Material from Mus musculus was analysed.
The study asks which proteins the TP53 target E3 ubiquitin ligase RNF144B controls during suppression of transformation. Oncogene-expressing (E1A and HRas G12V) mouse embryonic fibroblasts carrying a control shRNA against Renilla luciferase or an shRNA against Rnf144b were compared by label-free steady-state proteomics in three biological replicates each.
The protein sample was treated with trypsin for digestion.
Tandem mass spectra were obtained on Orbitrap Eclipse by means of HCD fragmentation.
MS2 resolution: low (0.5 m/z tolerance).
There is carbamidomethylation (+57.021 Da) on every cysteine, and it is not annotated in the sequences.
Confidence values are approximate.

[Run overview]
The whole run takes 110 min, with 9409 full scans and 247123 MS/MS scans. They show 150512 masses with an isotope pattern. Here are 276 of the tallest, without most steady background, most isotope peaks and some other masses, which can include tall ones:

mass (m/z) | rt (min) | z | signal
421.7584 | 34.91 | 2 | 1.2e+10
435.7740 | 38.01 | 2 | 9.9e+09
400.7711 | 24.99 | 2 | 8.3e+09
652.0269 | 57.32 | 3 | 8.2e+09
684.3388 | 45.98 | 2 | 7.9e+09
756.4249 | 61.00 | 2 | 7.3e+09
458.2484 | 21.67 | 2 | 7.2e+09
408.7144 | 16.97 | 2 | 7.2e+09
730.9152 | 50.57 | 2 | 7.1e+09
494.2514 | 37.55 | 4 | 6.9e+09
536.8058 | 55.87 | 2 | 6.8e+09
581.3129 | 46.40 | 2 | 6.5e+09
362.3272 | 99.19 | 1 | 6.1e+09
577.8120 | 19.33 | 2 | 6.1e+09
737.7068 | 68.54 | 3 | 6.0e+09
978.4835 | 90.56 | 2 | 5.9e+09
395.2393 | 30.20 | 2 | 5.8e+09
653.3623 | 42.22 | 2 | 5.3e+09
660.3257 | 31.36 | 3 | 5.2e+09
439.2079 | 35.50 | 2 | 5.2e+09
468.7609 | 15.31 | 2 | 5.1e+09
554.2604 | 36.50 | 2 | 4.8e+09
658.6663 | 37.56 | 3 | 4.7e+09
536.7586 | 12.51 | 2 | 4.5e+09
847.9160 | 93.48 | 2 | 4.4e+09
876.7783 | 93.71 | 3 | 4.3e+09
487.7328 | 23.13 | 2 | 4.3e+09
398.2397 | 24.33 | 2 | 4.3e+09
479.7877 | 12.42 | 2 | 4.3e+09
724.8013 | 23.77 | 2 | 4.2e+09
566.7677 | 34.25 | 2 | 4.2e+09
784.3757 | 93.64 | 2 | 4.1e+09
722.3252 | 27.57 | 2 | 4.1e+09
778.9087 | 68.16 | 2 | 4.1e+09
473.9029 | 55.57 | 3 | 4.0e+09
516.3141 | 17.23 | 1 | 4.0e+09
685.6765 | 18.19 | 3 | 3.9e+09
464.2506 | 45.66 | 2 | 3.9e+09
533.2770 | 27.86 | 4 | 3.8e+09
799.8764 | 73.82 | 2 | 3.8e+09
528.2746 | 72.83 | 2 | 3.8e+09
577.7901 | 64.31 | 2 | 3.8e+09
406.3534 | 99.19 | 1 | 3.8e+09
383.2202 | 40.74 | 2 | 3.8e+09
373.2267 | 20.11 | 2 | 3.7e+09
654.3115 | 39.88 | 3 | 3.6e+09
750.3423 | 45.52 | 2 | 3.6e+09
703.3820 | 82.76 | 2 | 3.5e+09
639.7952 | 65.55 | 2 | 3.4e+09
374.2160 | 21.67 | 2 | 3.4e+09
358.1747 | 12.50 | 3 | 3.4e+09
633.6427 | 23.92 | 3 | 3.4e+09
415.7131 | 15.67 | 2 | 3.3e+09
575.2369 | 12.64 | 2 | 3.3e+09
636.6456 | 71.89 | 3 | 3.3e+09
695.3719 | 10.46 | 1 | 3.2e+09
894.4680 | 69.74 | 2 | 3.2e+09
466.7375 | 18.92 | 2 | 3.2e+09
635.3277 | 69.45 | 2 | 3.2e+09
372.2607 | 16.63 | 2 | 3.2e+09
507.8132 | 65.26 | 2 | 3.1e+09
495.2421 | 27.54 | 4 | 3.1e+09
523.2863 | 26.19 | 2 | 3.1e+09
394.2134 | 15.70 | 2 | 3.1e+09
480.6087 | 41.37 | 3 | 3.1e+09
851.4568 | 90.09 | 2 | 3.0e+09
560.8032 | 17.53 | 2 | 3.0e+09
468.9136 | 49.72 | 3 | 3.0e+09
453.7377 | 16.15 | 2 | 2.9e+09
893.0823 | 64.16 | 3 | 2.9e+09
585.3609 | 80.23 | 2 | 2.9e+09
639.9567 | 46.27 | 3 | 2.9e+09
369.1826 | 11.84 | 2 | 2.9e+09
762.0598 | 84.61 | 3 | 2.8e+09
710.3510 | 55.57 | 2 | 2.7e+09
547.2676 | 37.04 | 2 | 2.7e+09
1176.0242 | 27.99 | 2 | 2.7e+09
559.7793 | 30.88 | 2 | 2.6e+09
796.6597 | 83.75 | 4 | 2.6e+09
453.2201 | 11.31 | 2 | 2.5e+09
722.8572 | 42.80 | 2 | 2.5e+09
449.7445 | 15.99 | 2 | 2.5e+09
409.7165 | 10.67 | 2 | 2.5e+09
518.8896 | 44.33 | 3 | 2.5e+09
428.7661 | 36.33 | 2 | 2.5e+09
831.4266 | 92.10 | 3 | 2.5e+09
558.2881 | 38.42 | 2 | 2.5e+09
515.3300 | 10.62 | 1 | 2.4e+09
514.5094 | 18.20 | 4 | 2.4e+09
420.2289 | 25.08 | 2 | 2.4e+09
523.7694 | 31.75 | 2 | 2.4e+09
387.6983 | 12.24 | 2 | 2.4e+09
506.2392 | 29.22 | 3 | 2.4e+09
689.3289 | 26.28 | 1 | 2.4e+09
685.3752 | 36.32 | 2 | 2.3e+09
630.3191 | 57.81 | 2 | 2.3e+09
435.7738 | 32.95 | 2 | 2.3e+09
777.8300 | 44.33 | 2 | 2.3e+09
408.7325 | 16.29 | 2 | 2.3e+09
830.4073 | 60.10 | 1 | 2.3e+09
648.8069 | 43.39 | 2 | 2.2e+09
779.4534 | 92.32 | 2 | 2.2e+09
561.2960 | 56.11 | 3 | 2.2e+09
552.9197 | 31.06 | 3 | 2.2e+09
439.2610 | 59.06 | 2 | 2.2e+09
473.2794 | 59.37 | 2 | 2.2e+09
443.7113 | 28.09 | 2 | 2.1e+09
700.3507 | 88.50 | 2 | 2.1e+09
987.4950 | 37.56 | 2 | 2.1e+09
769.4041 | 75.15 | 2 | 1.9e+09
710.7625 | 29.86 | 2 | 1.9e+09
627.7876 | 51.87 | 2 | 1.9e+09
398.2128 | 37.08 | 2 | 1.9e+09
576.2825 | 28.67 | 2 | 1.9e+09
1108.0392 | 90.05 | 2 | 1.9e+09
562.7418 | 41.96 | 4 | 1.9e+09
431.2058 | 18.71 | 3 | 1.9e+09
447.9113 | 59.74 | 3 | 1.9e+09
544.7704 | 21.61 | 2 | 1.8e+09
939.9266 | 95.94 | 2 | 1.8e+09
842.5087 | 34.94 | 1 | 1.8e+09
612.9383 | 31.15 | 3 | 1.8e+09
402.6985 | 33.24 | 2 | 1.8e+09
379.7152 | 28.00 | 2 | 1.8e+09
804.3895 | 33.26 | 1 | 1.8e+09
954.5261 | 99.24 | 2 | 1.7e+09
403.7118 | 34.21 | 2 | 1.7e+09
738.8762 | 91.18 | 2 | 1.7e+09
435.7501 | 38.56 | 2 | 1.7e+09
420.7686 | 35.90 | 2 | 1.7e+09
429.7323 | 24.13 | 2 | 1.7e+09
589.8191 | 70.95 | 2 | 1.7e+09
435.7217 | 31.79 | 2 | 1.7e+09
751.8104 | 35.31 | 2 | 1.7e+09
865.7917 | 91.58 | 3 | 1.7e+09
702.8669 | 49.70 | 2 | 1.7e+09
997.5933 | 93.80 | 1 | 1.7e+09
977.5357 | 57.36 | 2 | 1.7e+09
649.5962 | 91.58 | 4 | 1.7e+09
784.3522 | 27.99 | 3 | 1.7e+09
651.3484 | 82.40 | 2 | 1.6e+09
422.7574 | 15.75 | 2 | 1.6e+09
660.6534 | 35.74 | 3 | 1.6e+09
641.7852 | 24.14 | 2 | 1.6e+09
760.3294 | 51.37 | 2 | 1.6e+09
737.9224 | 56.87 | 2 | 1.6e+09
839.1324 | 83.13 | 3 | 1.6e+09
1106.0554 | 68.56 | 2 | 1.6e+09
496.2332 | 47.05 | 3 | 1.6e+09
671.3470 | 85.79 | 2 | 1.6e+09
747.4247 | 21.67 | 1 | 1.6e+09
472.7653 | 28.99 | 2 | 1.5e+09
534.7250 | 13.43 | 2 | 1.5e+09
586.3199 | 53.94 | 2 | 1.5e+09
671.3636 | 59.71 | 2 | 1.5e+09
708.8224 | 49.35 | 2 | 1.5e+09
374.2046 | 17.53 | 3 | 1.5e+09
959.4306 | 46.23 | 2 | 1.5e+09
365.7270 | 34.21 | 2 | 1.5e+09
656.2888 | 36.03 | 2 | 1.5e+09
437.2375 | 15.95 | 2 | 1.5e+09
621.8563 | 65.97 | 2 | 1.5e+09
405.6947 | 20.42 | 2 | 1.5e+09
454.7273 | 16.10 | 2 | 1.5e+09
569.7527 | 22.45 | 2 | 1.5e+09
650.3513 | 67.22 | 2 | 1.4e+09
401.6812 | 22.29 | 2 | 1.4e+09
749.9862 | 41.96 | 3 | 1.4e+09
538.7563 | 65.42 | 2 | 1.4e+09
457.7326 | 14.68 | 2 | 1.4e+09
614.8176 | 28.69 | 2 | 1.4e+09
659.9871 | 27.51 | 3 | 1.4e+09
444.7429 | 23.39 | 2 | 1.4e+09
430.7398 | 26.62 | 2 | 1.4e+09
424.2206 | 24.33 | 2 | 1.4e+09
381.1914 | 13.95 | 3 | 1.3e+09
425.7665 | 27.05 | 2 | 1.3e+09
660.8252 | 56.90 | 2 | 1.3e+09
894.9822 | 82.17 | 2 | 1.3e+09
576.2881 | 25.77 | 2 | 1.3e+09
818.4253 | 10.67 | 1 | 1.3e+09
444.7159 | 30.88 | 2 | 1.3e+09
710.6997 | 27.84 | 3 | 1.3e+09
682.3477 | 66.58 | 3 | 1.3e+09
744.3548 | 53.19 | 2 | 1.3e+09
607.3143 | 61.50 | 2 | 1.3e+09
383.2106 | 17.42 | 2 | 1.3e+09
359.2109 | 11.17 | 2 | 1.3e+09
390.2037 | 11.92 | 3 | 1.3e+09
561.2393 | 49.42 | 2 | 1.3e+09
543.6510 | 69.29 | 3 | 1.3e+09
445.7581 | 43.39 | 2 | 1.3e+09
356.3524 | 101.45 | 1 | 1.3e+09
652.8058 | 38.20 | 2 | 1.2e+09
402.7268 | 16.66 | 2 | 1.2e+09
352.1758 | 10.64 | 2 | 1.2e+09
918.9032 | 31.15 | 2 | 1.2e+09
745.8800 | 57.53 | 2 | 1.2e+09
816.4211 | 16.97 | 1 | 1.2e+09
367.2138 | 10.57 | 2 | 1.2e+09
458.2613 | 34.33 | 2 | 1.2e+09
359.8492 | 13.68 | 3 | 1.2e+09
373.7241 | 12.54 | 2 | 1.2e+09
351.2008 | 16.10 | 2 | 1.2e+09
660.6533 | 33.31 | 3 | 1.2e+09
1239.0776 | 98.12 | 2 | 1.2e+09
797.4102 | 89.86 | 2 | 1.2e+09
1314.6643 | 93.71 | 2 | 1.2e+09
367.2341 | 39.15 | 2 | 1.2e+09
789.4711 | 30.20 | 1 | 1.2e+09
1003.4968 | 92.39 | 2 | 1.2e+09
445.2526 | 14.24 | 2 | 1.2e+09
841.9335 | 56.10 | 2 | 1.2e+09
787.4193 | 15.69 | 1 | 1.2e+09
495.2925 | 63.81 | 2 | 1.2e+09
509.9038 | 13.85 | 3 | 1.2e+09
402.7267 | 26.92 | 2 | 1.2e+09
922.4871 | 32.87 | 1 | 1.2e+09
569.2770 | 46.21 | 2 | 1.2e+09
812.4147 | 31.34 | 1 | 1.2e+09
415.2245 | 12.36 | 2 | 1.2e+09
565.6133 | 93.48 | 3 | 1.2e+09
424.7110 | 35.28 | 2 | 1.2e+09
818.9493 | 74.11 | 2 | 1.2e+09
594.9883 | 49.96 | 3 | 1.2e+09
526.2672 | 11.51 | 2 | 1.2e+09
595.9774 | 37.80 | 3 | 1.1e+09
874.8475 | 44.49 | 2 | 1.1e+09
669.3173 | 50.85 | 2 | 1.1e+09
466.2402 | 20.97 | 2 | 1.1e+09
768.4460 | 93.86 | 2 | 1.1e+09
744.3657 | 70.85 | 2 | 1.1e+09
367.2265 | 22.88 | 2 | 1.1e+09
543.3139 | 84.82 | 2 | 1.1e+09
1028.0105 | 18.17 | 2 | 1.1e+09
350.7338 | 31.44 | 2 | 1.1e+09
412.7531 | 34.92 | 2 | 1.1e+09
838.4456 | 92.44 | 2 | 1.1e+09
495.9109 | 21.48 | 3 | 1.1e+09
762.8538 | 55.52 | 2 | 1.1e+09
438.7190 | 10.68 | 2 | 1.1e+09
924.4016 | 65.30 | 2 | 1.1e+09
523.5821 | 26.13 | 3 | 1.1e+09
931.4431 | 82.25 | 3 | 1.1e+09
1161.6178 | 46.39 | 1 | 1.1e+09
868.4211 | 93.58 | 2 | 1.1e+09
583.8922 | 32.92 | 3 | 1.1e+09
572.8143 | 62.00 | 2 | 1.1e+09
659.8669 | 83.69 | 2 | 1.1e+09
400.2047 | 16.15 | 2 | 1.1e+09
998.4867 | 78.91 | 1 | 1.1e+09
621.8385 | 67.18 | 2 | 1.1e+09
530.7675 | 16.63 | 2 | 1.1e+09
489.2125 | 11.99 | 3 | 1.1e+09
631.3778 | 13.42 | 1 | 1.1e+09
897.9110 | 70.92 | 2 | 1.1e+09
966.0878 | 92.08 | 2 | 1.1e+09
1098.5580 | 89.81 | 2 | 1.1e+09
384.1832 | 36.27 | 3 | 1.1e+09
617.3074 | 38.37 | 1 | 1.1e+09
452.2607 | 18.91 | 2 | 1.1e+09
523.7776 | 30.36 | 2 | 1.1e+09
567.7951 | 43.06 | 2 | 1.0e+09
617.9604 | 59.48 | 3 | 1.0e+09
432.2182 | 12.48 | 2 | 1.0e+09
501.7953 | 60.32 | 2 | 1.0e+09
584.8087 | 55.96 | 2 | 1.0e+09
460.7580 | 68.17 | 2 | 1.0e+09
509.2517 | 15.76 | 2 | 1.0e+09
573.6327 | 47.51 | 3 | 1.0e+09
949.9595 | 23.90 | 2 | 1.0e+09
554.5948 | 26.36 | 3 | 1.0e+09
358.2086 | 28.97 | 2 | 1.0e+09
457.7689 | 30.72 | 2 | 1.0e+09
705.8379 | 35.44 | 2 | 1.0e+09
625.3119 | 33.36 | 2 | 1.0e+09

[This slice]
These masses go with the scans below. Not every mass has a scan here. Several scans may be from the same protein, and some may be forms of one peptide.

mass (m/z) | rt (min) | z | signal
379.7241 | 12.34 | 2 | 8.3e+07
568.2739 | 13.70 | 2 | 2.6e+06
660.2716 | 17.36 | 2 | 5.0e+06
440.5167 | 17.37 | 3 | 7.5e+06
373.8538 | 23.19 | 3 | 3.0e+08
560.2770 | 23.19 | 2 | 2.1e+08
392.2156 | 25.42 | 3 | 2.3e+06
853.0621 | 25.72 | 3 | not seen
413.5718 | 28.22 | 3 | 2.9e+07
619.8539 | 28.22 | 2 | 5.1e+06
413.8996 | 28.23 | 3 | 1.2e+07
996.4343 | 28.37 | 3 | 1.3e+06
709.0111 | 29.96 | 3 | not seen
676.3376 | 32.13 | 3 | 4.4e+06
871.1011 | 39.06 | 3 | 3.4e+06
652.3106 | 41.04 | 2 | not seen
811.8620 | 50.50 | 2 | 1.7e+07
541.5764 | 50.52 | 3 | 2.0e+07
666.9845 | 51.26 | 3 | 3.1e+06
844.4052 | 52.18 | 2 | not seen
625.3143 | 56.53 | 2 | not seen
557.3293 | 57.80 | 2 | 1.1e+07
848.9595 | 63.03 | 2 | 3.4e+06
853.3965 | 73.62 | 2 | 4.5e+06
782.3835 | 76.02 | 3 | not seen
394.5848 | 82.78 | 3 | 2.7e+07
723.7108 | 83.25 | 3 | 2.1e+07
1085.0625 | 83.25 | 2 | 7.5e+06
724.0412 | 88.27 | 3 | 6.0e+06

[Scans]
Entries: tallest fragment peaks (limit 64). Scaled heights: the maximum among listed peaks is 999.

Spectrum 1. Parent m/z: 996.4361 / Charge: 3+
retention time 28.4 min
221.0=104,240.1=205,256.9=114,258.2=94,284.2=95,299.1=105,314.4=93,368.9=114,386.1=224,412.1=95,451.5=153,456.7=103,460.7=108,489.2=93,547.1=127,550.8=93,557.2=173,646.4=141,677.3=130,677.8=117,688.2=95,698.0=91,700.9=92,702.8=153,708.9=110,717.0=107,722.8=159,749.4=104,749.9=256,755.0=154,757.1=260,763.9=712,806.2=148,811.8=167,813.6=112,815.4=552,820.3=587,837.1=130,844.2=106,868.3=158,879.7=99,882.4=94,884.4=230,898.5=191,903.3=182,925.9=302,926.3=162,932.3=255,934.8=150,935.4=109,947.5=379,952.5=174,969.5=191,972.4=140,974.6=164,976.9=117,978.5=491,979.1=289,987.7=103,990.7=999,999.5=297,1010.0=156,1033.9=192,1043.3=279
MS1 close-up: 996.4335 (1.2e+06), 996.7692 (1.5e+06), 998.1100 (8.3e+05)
Candidate: RGGGGGDEEPGEYQHIQTESPESADEQK
Reliability: 90%
Source protein: A-kinase anchor protein 12 (Akap12, Q9WTQ5)
Fragment matches: [(677.3, "y6+"), (903.3, "y8+"), (1010.0, "y17++"), (557.2, "b7+"), (815.4, "b9+"), (456.7, "b10++"), (969.5, "b11+"), (763.9, "b15++"), (820.3, "b16++"), (999.5, "b19++"), (1043.3, "b20++"), (972.4, "y9-H2O+"), (884.4, "b17++ or a10+"), (925.9, "b18-H2O++ or y26+++")]

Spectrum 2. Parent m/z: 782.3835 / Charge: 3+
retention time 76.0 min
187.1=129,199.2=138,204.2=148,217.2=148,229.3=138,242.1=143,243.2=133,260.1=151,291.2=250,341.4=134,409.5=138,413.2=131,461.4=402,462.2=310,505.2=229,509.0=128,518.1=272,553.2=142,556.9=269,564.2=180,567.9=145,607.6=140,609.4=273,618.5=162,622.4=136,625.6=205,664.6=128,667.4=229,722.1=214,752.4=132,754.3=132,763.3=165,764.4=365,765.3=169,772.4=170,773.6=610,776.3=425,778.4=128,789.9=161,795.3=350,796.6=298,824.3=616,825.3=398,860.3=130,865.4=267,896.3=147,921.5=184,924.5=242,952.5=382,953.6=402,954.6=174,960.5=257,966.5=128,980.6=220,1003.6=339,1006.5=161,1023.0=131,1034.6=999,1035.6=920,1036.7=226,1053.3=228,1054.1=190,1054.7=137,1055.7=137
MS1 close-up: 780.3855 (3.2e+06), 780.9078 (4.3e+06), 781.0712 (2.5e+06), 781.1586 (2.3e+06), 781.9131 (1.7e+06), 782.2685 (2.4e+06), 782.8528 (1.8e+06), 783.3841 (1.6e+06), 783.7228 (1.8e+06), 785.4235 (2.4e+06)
Candidate: FRVEYEPLVVCSSCLDVSGK picked at isotope +1
Reliability: 99%
Source protein: Nibrin (Nbn, Q9R207)
Fragment matches: [(204.2, "y2+"), (291.2, "y3+"), (505.2, "y5+"), (618.5, "y6+"), (778.4, "y7+"), (865.4, "y8+"), (952.5, "y9+"), (556.9, "y10++"), (824.3, "b6+"), (921.5, "b7+"), (461.4, "b7++"), (1034.6, "b8+"), (518.1, "b8++"), (776.3, "p-H2O+++"), (825.3, "b6+ M+1")]

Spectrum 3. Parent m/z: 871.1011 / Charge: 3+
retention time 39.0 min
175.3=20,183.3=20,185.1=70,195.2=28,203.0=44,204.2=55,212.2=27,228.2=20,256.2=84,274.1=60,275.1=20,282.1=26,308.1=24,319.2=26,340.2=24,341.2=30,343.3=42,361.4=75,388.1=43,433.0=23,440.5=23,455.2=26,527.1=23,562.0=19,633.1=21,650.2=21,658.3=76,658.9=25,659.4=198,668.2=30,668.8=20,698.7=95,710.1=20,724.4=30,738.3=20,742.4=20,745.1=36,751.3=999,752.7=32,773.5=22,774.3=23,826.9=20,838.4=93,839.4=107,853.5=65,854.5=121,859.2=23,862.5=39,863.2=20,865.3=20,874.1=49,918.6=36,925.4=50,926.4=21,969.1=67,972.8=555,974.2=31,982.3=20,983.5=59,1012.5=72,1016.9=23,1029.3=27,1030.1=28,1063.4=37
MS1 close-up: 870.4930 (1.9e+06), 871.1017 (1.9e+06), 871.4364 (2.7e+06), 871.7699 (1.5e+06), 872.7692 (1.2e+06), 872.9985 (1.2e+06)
Candidate: TTASPPIPVRPVPQSSASNSQCSSR
Reliability: 99%
Source protein: Proline/serine-rich coiled-coil protein 1 (Psrc1, Q9D0P7)
Fragment matches: [(319.2, "y5++"), (724.4, "y6+"), (838.4, "y7+"), (925.4, "y8+"), (698.7, "y13++"), (972.8, "y18++"), (751.3, "y21+++"), (203.0, "b2+"), (274.1, "b3+"), (185.1, "b2-H2O+"), (256.2, "b3-H2O+"), (926.4, "y8+ M+1")]

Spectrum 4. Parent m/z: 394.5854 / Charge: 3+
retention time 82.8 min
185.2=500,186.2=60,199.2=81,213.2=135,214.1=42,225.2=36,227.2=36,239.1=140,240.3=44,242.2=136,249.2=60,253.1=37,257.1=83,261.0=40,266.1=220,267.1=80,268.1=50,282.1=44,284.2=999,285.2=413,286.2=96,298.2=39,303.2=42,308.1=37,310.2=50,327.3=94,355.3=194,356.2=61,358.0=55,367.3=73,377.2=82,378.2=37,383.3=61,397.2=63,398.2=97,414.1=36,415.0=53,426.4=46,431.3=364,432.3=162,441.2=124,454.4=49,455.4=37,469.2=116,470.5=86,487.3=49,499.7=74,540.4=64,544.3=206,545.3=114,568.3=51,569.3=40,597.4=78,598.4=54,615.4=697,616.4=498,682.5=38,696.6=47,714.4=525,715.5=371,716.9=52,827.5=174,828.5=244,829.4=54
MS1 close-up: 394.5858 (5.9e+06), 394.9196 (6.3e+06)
Candidate: AIGLLVAIFHK
Reliability: 99%
Source protein: Protein S100-A6 (S100a6, P14069)
Fragment matches: [(431.3, "y3+"), (544.3, "y4+"), (615.4, "y5+"), (308.1, "y5++"), (714.4, "y6+"), (239.1, "y6+++"), (827.5, "y7+"), (185.2, "b2+"), (242.2, "b3+"), (355.3, "b4+"), (266.1, "y2-H2O+"), (327.3, "a4+"), (284.2, "y2+ or b6++"), (356.2, "b4+ M+1")]

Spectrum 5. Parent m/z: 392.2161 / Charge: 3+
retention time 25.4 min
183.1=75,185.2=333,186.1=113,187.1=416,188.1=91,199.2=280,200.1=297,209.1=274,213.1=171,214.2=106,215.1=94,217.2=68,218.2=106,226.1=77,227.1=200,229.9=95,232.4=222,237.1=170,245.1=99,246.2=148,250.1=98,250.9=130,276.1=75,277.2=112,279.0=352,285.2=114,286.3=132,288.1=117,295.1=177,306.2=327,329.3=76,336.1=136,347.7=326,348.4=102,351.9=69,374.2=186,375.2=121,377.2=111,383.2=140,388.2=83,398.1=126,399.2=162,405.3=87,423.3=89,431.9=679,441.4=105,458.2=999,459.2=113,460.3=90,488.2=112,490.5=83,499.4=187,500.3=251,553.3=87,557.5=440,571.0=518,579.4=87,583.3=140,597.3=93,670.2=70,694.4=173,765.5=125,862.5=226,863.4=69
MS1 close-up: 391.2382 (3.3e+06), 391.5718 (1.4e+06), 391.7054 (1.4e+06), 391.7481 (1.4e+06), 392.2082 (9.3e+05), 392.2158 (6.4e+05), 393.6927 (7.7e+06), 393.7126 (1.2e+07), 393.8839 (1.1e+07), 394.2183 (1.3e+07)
Candidate: GAALPAHVPEGR
Reliability: 99%
Source protein: Methionine synthase reductase (Mtrr, Q8C1A3)
Fragment matches: [(458.2, "y4+"), (229.9, "y4++"), (557.5, "y5+"), (694.4, "y6+"), (347.7, "y6++"), (765.5, "y7+"), (383.2, "y7++"), (862.5, "y8+"), (431.9, "y8++"), (488.2, "y9++"), (200.1, "b3+"), (183.1, "b3-NH3+"), (295.1, "b4-H2O+"), (459.2, "y4+ M+1"), (863.4, "y8+ M+1")]

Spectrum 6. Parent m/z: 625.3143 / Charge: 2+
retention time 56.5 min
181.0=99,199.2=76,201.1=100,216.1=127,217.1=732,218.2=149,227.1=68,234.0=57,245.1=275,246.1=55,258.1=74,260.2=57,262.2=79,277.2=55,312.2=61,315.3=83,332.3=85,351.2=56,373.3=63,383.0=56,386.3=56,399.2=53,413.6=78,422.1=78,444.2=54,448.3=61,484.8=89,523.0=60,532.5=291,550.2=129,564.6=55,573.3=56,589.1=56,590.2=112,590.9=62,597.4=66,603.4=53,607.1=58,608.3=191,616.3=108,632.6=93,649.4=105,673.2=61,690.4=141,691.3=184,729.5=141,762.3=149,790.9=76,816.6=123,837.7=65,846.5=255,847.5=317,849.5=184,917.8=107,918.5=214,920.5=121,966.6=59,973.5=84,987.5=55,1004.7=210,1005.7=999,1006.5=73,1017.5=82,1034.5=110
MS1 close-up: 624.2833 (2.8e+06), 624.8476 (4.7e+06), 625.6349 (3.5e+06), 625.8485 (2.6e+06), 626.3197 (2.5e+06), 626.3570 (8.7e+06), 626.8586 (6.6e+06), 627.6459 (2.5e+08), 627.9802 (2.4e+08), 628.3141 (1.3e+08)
Candidate: ESLASLVQSCR
Reliability: 99%
Source protein: Protein MIS12 homolog (Mis12, Q9CY25)
Fragment matches: [(422.1, "y3+"), (550.2, "y4+"), (649.4, "y5+"), (762.3, "y6+"), (849.5, "y7+"), (920.5, "y8+"), (217.1, "b2+"), (199.2, "b2-H2O+"), (312.2, "b3-H2O+"), (616.3, "p-H2O++")]

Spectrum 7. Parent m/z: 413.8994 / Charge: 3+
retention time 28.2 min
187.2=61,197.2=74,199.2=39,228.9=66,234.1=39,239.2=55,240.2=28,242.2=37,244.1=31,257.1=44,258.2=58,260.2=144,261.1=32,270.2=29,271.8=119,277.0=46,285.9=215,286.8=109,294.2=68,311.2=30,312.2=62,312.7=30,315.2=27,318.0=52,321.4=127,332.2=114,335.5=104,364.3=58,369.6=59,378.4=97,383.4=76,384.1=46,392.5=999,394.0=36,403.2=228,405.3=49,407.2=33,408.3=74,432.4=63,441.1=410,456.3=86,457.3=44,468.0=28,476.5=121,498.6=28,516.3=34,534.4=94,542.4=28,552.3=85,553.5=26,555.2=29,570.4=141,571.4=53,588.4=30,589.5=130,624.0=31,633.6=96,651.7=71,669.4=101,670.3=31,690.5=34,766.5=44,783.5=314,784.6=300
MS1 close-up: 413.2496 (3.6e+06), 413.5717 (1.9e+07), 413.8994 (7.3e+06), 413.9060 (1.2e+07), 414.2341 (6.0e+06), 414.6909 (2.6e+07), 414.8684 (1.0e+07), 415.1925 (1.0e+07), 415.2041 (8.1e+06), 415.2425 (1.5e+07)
Candidate: HRFEVN(+0.98)PVLK
Reliability: 80%
Could also be: something else 20%
Source protein: CTP synthase 1 (Ctps1, P70698), if the peptide is right
Fragment matches: [(260.2, "y2+"), (456.3, "y4+"), (294.2, "b2+"), (570.4, "b4+"), (285.9, "b4++"), (669.4, "b5+"), (335.5, "b5++"), (392.5, "b6++"), (441.1, "b3+ or b7++"), (552.3, "b4-H2O+ or y9++")]

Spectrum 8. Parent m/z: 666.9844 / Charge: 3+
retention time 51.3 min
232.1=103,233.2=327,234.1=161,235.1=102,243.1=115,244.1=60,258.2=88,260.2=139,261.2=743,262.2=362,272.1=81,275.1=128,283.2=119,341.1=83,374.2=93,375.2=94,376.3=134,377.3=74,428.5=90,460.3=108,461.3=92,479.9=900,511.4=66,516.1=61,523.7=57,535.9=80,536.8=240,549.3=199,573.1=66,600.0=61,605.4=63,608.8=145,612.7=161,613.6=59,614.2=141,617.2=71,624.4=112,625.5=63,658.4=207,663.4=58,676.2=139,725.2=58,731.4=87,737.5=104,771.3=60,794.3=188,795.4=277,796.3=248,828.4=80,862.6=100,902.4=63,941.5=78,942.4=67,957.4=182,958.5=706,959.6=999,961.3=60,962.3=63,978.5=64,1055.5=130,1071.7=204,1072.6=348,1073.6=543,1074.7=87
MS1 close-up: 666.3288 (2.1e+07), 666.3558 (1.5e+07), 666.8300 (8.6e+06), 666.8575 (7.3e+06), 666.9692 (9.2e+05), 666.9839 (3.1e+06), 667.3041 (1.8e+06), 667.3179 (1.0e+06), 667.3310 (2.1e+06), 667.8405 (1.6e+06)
Candidate: ETNNNTDLGEDAIHQLSK
Reliability: 99%
Source protein: WD repeat-containing protein 75 (Wdr75, Q3U821)
Fragment matches: [(612.7, "y5+"), (549.3, "y10++"), (663.4, "y12++"), (828.4, "y15++"), (624.4, "y17+++"), (902.4, "b8+"), (959.6, "b9+"), (941.5, "b9-H2O+"), (535.9, "b10-H2O++"), (613.6, "y5+ M+1")]

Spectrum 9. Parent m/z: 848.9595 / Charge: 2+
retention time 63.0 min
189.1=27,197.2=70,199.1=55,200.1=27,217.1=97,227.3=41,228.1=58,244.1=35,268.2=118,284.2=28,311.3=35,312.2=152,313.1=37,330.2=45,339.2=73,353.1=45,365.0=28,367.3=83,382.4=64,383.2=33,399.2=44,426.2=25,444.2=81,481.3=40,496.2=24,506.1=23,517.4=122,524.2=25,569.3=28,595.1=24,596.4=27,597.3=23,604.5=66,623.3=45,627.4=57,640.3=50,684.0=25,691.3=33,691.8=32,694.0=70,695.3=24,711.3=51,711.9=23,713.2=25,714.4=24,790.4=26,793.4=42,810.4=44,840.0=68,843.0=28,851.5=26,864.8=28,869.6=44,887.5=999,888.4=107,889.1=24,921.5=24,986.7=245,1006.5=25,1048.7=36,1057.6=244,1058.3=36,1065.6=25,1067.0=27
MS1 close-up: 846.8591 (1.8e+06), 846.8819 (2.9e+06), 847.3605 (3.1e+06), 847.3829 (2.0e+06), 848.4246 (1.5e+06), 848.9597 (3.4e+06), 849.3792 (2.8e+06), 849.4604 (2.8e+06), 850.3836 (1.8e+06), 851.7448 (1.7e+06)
Candidate: DTLNPVAVPVSSPTATK
Reliability: 99%
Source protein: La-related protein 4 (Larp4, Q8BWW4)
Fragment matches: [(517.4, "y5+"), (604.5, "y6+"), (691.3, "y7+"), (790.4, "y8+"), (887.5, "y9+"), (986.7, "y10+"), (1057.6, "y11+"), (217.1, "b2+"), (330.2, "b3+"), (444.2, "b4+"), (640.3, "b6+"), (711.3, "b7+"), (810.4, "b8+"), (1006.5, "b10+"), (869.6, "y9-H2O+"), (199.1, "b2-H2O+"), (312.2, "b3-H2O+"), (426.2, "b4-H2O+"), (524.2, "b5-NH3+"), (623.3, "b6-NH3+"), (793.4, "b8-NH3+"), (189.1, "a2+"), (888.4, "y9+ M+1")]

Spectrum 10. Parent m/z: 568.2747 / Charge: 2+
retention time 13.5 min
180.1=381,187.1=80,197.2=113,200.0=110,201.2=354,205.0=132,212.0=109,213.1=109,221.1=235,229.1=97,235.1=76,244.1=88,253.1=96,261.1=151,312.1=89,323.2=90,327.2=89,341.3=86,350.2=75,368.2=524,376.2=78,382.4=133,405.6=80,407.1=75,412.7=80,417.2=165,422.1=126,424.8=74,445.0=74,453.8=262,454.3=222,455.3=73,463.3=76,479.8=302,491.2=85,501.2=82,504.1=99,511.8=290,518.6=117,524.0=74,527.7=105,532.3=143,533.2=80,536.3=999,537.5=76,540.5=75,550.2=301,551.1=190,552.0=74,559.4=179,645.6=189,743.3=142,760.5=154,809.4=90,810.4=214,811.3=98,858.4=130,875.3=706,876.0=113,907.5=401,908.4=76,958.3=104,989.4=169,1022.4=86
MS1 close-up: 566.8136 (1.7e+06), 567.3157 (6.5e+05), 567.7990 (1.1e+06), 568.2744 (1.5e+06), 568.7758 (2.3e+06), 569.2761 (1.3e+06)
Candidate: LM(+15.99)DDLDRNK
Reliability: 99%
Source protein: Protein S100-A6 (S100a6, P14069)
Fragment matches: [(417.2, "y3+"), (532.3, "y4+"), (323.2, "y5++"), (875.3, "y7+"), (1022.4, "y8+"), (511.8, "y8++"), (376.2, "b3+"), (491.2, "b4+"), (989.4, "b8+"), (743.3, "y6-NH3+"), (244.1, "y2-NH3+ or b2-NH3+"), (261.1, "b2+ or y2+"), (858.4, "b7-NH3+ or y7-NH3+"), (559.4, "p-H2O++")]

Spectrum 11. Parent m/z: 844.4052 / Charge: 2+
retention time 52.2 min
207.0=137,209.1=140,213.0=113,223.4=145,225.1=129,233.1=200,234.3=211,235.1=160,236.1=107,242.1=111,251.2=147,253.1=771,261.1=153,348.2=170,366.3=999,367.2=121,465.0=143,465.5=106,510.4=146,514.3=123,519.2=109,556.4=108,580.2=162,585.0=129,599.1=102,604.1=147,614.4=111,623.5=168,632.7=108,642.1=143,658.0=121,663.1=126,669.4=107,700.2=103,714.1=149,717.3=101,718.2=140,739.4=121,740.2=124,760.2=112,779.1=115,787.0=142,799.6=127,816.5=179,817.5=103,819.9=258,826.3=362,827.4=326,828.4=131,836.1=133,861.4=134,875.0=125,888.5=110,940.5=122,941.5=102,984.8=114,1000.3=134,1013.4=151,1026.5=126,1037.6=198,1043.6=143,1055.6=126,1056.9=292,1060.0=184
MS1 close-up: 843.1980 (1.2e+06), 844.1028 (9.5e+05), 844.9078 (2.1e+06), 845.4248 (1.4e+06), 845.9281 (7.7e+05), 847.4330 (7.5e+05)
Candidate: DHLVN(+0.98)AYNHLFESK
Reliability: 95%
Source protein: Peptidyl-prolyl cis-trans isomerase FKBP3 (Fkbp3, Q62446)
Fragment matches: [(234.3, "y2+"), (510.4, "y4+"), (623.5, "y5+"), (1037.6, "y8+"), (253.1, "b2+"), (366.3, "b3+"), (580.2, "b5+"), (348.2, "b3-H2O+"), (225.1, "a2+"), (367.2, "b3+ M+1")]

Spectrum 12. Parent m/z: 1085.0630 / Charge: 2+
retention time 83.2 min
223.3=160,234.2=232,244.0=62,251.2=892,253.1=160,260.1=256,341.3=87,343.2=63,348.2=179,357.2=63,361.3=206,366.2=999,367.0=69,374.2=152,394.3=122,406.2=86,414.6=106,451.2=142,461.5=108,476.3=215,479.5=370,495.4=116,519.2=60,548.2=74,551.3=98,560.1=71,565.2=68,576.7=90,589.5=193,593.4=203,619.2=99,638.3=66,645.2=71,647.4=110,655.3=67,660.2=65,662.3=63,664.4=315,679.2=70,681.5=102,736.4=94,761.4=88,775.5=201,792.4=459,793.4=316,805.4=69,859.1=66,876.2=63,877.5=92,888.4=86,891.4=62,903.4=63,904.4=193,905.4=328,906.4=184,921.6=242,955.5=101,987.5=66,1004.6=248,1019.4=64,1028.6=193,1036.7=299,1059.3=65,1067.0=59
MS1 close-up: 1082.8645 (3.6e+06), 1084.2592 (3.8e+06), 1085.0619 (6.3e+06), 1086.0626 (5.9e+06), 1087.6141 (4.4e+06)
Candidate: LHDINAQLVEDQGFLDTLK
Reliability: 99%
Source protein: AP-1 complex subunit beta-1 (Ap1b1, O35643)
Fragment matches: [(361.3, "y3+"), (476.3, "y4+"), (589.5, "y5+"), (736.4, "y6+"), (921.6, "y8+"), (1028.6, "y18++"), (251.2, "b2+"), (366.2, "b3+"), (593.4, "b5+"), (664.4, "b6+"), (792.4, "b7+"), (905.4, "b8+"), (1004.6, "b9+"), (955.5, "b17++"), (343.2, "y3-H2O+"), (348.2, "b3-H2O+"), (647.4, "b6-NH3+"), (888.4, "b8-NH3+"), (987.5, "b9-NH3+"), (223.3, "a2+"), (451.2, "a4+"), (565.2, "a5+"), (877.5, "a8+"), (775.5, "b7-NH3+ or y7-H2O+"), (367.0, "b3+ M+1"), (906.4, "b8+ M+1")]

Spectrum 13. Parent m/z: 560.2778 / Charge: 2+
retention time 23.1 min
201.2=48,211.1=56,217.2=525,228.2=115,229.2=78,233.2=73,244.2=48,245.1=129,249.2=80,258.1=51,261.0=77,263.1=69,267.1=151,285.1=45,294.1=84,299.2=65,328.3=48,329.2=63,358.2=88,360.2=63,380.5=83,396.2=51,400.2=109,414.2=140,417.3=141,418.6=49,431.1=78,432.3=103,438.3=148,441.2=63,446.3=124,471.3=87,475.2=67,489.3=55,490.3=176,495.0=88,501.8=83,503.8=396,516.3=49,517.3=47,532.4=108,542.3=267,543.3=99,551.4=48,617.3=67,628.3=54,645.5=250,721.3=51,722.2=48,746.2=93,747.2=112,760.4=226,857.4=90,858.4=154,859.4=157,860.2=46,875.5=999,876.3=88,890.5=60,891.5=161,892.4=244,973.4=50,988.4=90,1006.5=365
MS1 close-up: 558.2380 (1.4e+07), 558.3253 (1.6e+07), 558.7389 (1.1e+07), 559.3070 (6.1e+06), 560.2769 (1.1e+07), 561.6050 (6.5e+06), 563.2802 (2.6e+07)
Against scan 10, this peptide measures about 15.99 Da lighter. Shared peaks include that scan's y3+, y4+ and y7+. Moved by the same mass, divided by the ion's charge: that scan's b3+ to 360.2, b4+ to 475.2, b8+ to 973.4, y8+ to 1006.5, y8++ to 503.8.
Candidate: LMDDLDRNK
Reliability: 99%
Source protein: Protein S100-A6 (S100a6, P14069)
Fragment matches: [(417.3, "y3+"), (532.4, "y4+"), (645.5, "y5+"), (760.4, "y6+"), (875.5, "y7+"), (438.3, "y7++"), (1006.5, "y8+"), (503.8, "y8++"), (245.1, "b2+"), (360.2, "b3+"), (475.2, "b4+"), (859.4, "b7+"), (973.4, "b8+"), (244.2, "y2-NH3+"), (400.2, "y3-NH3+"), (628.3, "y5-NH3+"), (857.4, "y7-H2O+"), (228.2, "b2-NH3+"), (217.2, "a2+"), (551.4, "p-H2O++"), (876.3, "y7+ M+1")]

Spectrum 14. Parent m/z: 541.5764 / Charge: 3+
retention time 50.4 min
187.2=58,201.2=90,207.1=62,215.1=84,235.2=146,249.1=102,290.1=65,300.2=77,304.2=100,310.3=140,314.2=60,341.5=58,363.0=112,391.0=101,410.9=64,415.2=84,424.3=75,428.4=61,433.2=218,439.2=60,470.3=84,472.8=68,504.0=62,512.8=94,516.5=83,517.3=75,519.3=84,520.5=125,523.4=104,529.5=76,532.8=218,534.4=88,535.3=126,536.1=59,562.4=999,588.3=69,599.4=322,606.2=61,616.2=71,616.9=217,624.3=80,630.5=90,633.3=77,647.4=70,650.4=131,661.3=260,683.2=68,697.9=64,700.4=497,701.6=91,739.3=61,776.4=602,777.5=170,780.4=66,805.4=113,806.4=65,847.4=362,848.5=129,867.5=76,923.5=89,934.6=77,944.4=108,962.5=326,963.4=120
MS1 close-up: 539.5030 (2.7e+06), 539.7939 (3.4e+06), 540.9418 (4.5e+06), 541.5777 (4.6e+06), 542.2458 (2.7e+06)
Candidate: RFEEVDFTCEYK
Reliability: 99%
Source protein: DNA ligase 1 (Lig1, P37913)
Fragment matches: [(310.3, "y2+"), (439.2, "y3+"), (599.4, "y4+"), (300.2, "y4++"), (700.4, "y5+"), (847.4, "y6+"), (424.3, "y6++"), (962.5, "y7+"), (304.2, "b2+"), (433.2, "b3+"), (562.4, "b4+"), (661.3, "b5+"), (776.4, "b6+"), (923.5, "b7+"), (512.8, "b8++"), (944.4, "y7-H2O+"), (472.8, "y7-H2O++"), (534.4, "a4+"), (415.2, "b3-H2O+ or y6-H2O++"), (777.5, "b6+ M+1"), (848.5, "y6+ M+1"), (963.4, "y7+ M+1")]

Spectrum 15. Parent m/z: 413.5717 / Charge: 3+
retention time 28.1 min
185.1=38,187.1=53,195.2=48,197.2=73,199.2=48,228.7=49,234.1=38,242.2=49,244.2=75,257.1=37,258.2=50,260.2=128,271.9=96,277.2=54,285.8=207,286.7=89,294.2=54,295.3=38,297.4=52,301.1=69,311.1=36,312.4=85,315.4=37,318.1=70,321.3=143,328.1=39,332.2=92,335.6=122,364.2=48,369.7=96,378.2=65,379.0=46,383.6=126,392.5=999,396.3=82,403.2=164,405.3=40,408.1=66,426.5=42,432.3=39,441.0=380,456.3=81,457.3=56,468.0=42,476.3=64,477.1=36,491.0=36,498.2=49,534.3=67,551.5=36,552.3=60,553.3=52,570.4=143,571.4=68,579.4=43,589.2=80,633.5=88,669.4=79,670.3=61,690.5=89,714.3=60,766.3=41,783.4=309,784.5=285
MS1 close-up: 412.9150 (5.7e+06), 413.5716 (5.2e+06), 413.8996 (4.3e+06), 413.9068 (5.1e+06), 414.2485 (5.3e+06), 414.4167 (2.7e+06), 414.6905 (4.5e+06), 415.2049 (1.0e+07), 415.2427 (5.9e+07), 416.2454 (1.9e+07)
Candidate: HRFEVNPVLK
Reliability: 99%
Source protein: CTP synthase 1 (Ctps1, P70698)
Fragment matches: [(260.2, "y2+"), (456.3, "y4+"), (551.5, "y9++"), (294.2, "b2+"), (783.4, "b6+"), (392.5, "b6++"), (441.0, "b7++"), (242.2, "y2-H2O+"), (552.3, "b4-H2O+"), (285.8, "y5++ or b4++"), (335.6, "y6++ or b5++"), (570.4, "y5+ or b4+")]

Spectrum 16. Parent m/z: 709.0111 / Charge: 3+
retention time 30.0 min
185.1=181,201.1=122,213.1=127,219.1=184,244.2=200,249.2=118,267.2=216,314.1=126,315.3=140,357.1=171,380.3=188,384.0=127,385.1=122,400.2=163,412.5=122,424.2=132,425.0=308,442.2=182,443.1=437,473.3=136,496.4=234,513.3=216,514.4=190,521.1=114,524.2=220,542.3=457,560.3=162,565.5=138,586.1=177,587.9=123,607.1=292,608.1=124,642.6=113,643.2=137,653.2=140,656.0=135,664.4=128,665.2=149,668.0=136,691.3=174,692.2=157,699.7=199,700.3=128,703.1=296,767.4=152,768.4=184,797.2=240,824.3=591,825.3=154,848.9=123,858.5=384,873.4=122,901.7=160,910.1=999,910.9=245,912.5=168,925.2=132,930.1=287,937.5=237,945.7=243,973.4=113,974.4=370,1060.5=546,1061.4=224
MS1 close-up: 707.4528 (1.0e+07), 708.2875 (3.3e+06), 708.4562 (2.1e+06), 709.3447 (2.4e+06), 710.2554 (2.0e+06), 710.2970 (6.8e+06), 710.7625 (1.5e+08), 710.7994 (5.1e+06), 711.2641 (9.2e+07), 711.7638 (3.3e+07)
Candidate: HEIANSDGLQDSSEELPRK
Reliability: 99%
Source protein: Nibrin (Nbn, Q9R207)
Fragment matches: [(400.2, "y3+"), (513.3, "y4+"), (858.5, "y7+"), (945.7, "y8+"), (473.3, "y8++"), (1060.5, "y9+"), (873.4, "y16++"), (930.1, "y17++"), (267.2, "b2+"), (380.3, "b3+"), (767.4, "b7+"), (824.3, "b8+"), (937.5, "b9+"), (496.4, "y4-NH3+"), (703.1, "p-H2O+++"), (825.3, "b8+ M+1"), (1061.4, "y9+ M+1")]

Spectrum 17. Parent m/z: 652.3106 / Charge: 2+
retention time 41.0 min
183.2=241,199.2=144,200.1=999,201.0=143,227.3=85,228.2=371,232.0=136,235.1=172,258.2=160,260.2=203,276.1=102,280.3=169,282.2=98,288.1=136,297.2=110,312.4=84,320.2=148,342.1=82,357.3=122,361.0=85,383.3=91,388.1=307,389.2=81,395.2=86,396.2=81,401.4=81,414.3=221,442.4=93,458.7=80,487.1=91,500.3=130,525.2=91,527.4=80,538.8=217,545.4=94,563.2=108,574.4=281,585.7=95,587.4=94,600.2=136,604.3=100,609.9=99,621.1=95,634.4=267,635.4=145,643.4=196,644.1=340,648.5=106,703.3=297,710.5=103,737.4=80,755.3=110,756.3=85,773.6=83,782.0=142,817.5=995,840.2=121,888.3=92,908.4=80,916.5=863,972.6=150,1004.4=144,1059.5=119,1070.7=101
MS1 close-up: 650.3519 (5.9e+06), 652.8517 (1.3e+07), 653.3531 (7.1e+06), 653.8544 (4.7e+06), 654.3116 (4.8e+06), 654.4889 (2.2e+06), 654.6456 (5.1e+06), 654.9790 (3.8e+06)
Candidate: NLCVNECGPLK
Reliability: 99%
Source protein: Nibrin (Nbn, Q9R207)
Fragment matches: [(260.2, "y2+"), (357.3, "y3+"), (414.3, "y4+"), (574.4, "y5+"), (703.3, "y6+"), (817.5, "y7+"), (916.5, "y8+"), (458.7, "y8++"), (538.8, "y9++"), (228.2, "b2+"), (388.1, "b3+"), (487.1, "b4+"), (1059.5, "y9-NH3+"), (200.1, "a2+"), (643.4, "p-H2O++"), (389.2, "b3+ M+1")]

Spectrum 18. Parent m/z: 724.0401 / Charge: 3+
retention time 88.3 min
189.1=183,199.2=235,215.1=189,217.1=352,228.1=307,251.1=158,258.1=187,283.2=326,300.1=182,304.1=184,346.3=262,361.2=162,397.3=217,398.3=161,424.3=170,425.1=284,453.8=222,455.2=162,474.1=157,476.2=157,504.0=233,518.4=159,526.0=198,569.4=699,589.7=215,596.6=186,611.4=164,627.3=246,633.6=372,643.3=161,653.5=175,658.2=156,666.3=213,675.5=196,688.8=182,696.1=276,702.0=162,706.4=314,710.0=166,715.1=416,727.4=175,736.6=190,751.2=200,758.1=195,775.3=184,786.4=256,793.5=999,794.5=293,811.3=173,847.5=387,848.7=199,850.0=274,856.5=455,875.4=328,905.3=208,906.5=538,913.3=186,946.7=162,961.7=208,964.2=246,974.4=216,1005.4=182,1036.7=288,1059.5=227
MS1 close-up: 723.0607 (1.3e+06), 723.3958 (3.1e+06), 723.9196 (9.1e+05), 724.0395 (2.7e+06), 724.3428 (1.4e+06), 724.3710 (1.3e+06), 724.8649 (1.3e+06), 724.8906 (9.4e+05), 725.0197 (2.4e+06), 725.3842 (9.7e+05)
Compared with scan 12, this peptide measures about 0.99 Da heavier. Shared peaks include scan 12's b2+, y3+, y4+ and y6+.
Candidate: LHDIN(+0.98)AQLVEDQGFLDTLK
Reliability: 75%
Could also be: LHDINAQ(+0.98)LVEDQGFLDTLK 15%
These differ only in where the modification sits.
Source protein: AP-1 complex subunit beta-1 (Ap1b1, O35643)
Fragment matches under the best match: [(361.2, "y3+"), (476.2, "y4+"), (736.6, "y6+"), (1036.7, "y9+"), (251.1, "b2+"), (906.5, "b8+"), (453.8, "b8++"), (1005.4, "b9+"), (905.3, "b16++"), (397.3, "b7++ or y7++"), (793.5, "y7+ or b7+")]

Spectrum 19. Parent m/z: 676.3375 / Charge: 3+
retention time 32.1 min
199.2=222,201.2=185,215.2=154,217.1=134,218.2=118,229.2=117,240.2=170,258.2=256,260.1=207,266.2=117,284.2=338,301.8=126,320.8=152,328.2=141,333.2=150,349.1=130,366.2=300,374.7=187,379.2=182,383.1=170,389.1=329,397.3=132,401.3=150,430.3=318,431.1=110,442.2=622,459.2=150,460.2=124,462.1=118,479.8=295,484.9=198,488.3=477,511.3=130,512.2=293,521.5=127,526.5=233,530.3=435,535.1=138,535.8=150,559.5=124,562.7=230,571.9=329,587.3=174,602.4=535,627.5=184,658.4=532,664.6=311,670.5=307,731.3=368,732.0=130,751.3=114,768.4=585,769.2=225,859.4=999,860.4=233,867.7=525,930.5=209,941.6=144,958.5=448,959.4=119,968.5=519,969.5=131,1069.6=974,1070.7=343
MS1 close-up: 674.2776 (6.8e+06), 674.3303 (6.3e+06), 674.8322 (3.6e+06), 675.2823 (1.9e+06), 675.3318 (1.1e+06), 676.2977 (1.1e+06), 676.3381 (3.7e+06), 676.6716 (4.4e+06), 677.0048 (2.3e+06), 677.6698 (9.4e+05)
Candidate: RDAVCEQVTTVNQEIHK
Reliability: 99%
Source protein: Kinetochore protein Nuf2 (Nuf2, Q99P69)
Fragment matches: [(284.2, "y2+"), (397.3, "y3+"), (199.2, "y3++"), (768.4, "y6+"), (968.5, "y8+"), (484.9, "y8++"), (1069.6, "y9+"), (535.8, "y9++"), (442.2, "b4+"), (602.4, "b5+"), (301.8, "b5++"), (731.3, "b6+"), (366.2, "b6++"), (859.4, "b7+"), (430.3, "b7++"), (958.5, "b8+"), (479.8, "b8++"), (530.3, "b9++"), (521.5, "b9-H2O++"), (571.9, "b10-H2O++"), (526.5, "y4+ or y9-H2O++"), (751.3, "b13++ or y6-NH3+"), (670.5, "p-H2O+++"), (769.2, "y6+ M+1"), (860.4, "b7+ M+1"), (959.4, "b8+ M+1"), (969.5, "y8+ M+1"), (1070.7, "y9+ M+1")]

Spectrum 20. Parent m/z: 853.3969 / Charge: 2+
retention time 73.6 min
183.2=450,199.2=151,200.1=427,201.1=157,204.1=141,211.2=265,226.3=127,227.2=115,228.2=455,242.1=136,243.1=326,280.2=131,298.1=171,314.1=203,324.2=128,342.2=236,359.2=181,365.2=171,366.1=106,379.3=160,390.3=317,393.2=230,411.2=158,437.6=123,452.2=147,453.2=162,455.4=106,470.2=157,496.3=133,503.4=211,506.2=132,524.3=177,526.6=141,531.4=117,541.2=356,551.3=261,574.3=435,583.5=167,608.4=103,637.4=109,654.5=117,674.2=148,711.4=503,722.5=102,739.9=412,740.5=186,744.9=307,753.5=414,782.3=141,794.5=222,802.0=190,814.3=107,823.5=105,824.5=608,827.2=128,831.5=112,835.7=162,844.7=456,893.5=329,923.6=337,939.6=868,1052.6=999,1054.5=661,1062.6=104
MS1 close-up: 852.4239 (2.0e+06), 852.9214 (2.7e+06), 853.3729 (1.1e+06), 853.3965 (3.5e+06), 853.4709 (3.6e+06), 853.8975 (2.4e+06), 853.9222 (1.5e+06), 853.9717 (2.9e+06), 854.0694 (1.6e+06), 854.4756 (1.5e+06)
Candidate: EAPILQMEQN(+0.98)GDFGR
Reliability: 95%
Source protein: La-related protein 4 (Larp4, Q8BWW4)
Fragment matches: [(379.3, "y3+"), (551.3, "y5+"), (794.5, "y7+"), (923.6, "y8+"), (1054.5, "y9+"), (753.5, "y13++"), (298.1, "b3+"), (411.2, "b4+"), (524.3, "b5+"), (183.2, "b2-H2O+"), (280.2, "b3-H2O+"), (393.2, "b4-H2O+"), (506.2, "b5-H2O+"), (496.3, "a5+"), (844.7, "p-H2O++")]

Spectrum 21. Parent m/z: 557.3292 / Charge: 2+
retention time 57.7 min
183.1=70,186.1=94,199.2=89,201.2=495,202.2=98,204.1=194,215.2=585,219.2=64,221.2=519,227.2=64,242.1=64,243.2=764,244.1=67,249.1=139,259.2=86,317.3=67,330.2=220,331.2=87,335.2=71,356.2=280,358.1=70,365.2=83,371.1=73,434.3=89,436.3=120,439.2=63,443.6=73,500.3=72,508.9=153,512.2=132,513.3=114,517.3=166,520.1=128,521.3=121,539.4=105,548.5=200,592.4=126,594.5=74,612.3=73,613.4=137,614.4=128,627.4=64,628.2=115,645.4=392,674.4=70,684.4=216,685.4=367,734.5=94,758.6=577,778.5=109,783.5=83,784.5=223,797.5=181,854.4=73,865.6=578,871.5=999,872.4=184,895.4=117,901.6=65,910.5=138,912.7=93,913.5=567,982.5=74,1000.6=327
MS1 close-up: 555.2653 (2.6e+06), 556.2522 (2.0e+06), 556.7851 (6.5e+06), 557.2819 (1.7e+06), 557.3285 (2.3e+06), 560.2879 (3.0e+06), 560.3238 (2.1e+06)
Candidate: LELLQQEIK
Reliability: 99%
Source protein: Protein MIS12 homolog (Mis12, Q9CY25)
Fragment matches: [(517.3, "y4+"), (259.2, "y4++"), (645.4, "y5+"), (758.6, "y6+"), (871.5, "y7+"), (436.3, "y7++"), (1000.6, "y8+"), (243.2, "b2+"), (356.2, "b3+"), (500.3, "y4-NH3+"), (627.4, "y5-H2O+"), (982.5, "y8-H2O+"), (215.2, "a2+"), (548.5, "p-H2O++"), (872.4, "y7+ M+1")]

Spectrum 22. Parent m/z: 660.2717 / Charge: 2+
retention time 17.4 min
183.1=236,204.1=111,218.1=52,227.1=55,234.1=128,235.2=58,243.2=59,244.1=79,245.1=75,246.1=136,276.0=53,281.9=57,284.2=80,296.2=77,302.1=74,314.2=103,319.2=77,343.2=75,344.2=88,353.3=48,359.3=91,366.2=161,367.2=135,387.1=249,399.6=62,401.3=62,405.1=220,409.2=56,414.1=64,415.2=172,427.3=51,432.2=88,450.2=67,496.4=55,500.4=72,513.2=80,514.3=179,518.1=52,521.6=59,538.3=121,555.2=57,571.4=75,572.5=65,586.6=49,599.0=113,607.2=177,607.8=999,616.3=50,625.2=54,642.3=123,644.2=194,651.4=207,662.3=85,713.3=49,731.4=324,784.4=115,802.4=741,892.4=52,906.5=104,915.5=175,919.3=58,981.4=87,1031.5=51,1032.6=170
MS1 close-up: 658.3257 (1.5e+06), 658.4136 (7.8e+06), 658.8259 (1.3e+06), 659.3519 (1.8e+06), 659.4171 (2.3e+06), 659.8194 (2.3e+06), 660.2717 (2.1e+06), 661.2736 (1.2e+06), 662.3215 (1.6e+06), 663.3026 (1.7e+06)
Candidate: EDCIASGHMDGK
Reliability: 99%
Source protein: WD repeat-containing protein 75 (Wdr75, Q3U821)
Fragment matches: [(204.1, "y2+"), (319.2, "y3+"), (450.2, "y4+"), (644.2, "y6+"), (731.4, "y7+"), (366.2, "y7++"), (802.4, "y8+"), (915.5, "y9+"), (538.3, "y10++"), (405.1, "b3+"), (518.1, "b4+"), (302.1, "y3-NH3+"), (432.2, "y4-H2O+"), (713.3, "y7-H2O+"), (784.4, "y8-H2O+"), (227.1, "b2-H2O+"), (387.1, "b3-H2O+"), (500.4, "b4-H2O+"), (571.4, "b5-H2O+"), (651.4, "p-H2O++")]

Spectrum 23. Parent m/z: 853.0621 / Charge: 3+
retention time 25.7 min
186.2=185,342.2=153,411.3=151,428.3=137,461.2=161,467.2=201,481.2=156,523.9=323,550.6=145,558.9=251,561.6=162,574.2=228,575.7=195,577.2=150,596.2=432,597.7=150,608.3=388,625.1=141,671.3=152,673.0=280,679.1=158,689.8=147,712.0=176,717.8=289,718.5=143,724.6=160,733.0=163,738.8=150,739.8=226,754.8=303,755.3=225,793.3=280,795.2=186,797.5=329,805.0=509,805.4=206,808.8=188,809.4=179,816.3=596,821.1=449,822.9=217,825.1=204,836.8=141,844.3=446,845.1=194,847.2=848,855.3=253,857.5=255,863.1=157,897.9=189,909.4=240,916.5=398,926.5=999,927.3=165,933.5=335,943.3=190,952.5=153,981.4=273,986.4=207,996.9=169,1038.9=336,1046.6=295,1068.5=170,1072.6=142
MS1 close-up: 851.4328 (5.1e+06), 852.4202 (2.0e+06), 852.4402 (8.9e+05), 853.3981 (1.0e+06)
Candidate: NRPLN(+0.98)GGSEPESNSALQEDEREK
Reliability: 98%
Source protein: Nibrin (Nbn, Q9R207)
Fragment matches: [(805.4, "y6+"), (933.5, "y7+"), (1046.6, "y8+"), (523.9, "y8++"), (816.3, "y14++"), (981.4, "y18++"), (1038.9, "y19++"), (481.2, "b4+"), (596.2, "b5+"), (797.5, "b8+"), (926.5, "b9+"), (909.4, "b9-NH3+"), (712.0, "b14-H2O++"), (847.2, "p-H2O+++")]

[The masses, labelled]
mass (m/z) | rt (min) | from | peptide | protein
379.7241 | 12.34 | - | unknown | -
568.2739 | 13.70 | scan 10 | LM(+15.99)DDLDRNK | S100a6
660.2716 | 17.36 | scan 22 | EDCIASGHMDGK | Wdr75
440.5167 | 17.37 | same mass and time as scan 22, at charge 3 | EDCIASGHMDGK | Wdr75
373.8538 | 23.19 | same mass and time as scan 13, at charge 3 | LMDDLDRNK | S100a6
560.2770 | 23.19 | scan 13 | LMDDLDRNK | S100a6
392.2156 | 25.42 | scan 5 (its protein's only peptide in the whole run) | GAALPAHVPEGR | Mtrr (rests on one peptide)
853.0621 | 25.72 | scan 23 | NRPLN(+0.98)GGSEPESNSALQEDEREK | Nbn
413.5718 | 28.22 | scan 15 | HRFEVNPVLK | Ctps1
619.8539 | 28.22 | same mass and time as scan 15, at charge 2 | HRFEVNPVLK | Ctps1
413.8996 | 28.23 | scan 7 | HRFEVN(+0.98)PVLK (uncertain) | Ctps1, if the peptide is right
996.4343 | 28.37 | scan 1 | RGGGGGDEEPGEYQHIQTESPESADEQK | Akap12
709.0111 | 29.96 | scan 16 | HEIANSDGLQDSSEELPRK | Nbn
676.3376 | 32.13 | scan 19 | RDAVCEQVTTVNQEIHK | Nuf2
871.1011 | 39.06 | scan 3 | TTASPPIPVRPVPQSSASNSQCSSR | Psrc1
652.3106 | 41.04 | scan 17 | NLCVNECGPLK | Nbn
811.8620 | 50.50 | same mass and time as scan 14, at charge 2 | RFEEVDFTCEYK | Lig1
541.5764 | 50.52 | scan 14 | RFEEVDFTCEYK | Lig1
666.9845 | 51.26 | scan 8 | ETNNNTDLGEDAIHQLSK | Wdr75
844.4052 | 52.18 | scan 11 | DHLVN(+0.98)AYNHLFESK | Fkbp3
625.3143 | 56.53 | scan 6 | ESLASLVQSCR | Mis12
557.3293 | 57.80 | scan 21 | LELLQQEIK | Mis12
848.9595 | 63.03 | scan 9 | DTLNPVAVPVSSPTATK | Larp4
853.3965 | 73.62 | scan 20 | EAPILQMEQN(+0.98)GDFGR | Larp4
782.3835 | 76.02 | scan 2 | FRVEYEPLVVCSSCLDVSGK picked at isotope +1 | Nbn
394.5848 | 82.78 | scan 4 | AIGLLVAIFHK | S100a6
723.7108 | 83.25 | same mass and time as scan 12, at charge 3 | LHDINAQLVEDQGFLDTLK | Ap1b1
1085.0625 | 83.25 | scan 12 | LHDINAQLVEDQGFLDTLK | Ap1b1
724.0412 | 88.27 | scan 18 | LHDIN(+0.98)AQLVEDQGFLDTLK (site uncertain) | Ap1b1

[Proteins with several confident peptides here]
- Scans 2, 16, 17 and 23: 4 peptides of Nibrin (Nbn, Q9R207). These scans cover residues 106-125, 598-620, 633-651 and 671-681 of its 751 residues.
- Scans 4, 10 and 13: 2 peptides of Protein S100-A6 (S100a6, P14069). These scans cover residues 8-18 and 56-64 of its 89 residues.
- Scans 6 and 21: 2 peptides of Protein MIS12 homolog (Mis12, Q9CY25). These scans cover residues 115-123 and 177-187 of its 206 residues.
- Scans 8 and 22: 2 peptides of WD repeat-containing protein 75 (Wdr75, Q3U821). These scans cover residues 214-225 and 793-810 of its 830 residues.
- Scans 9 and 20: 2 peptides of La-related protein 4 (Larp4, Q8BWW4). These scans cover residues 424-438 and 568-584 of its 719 residues.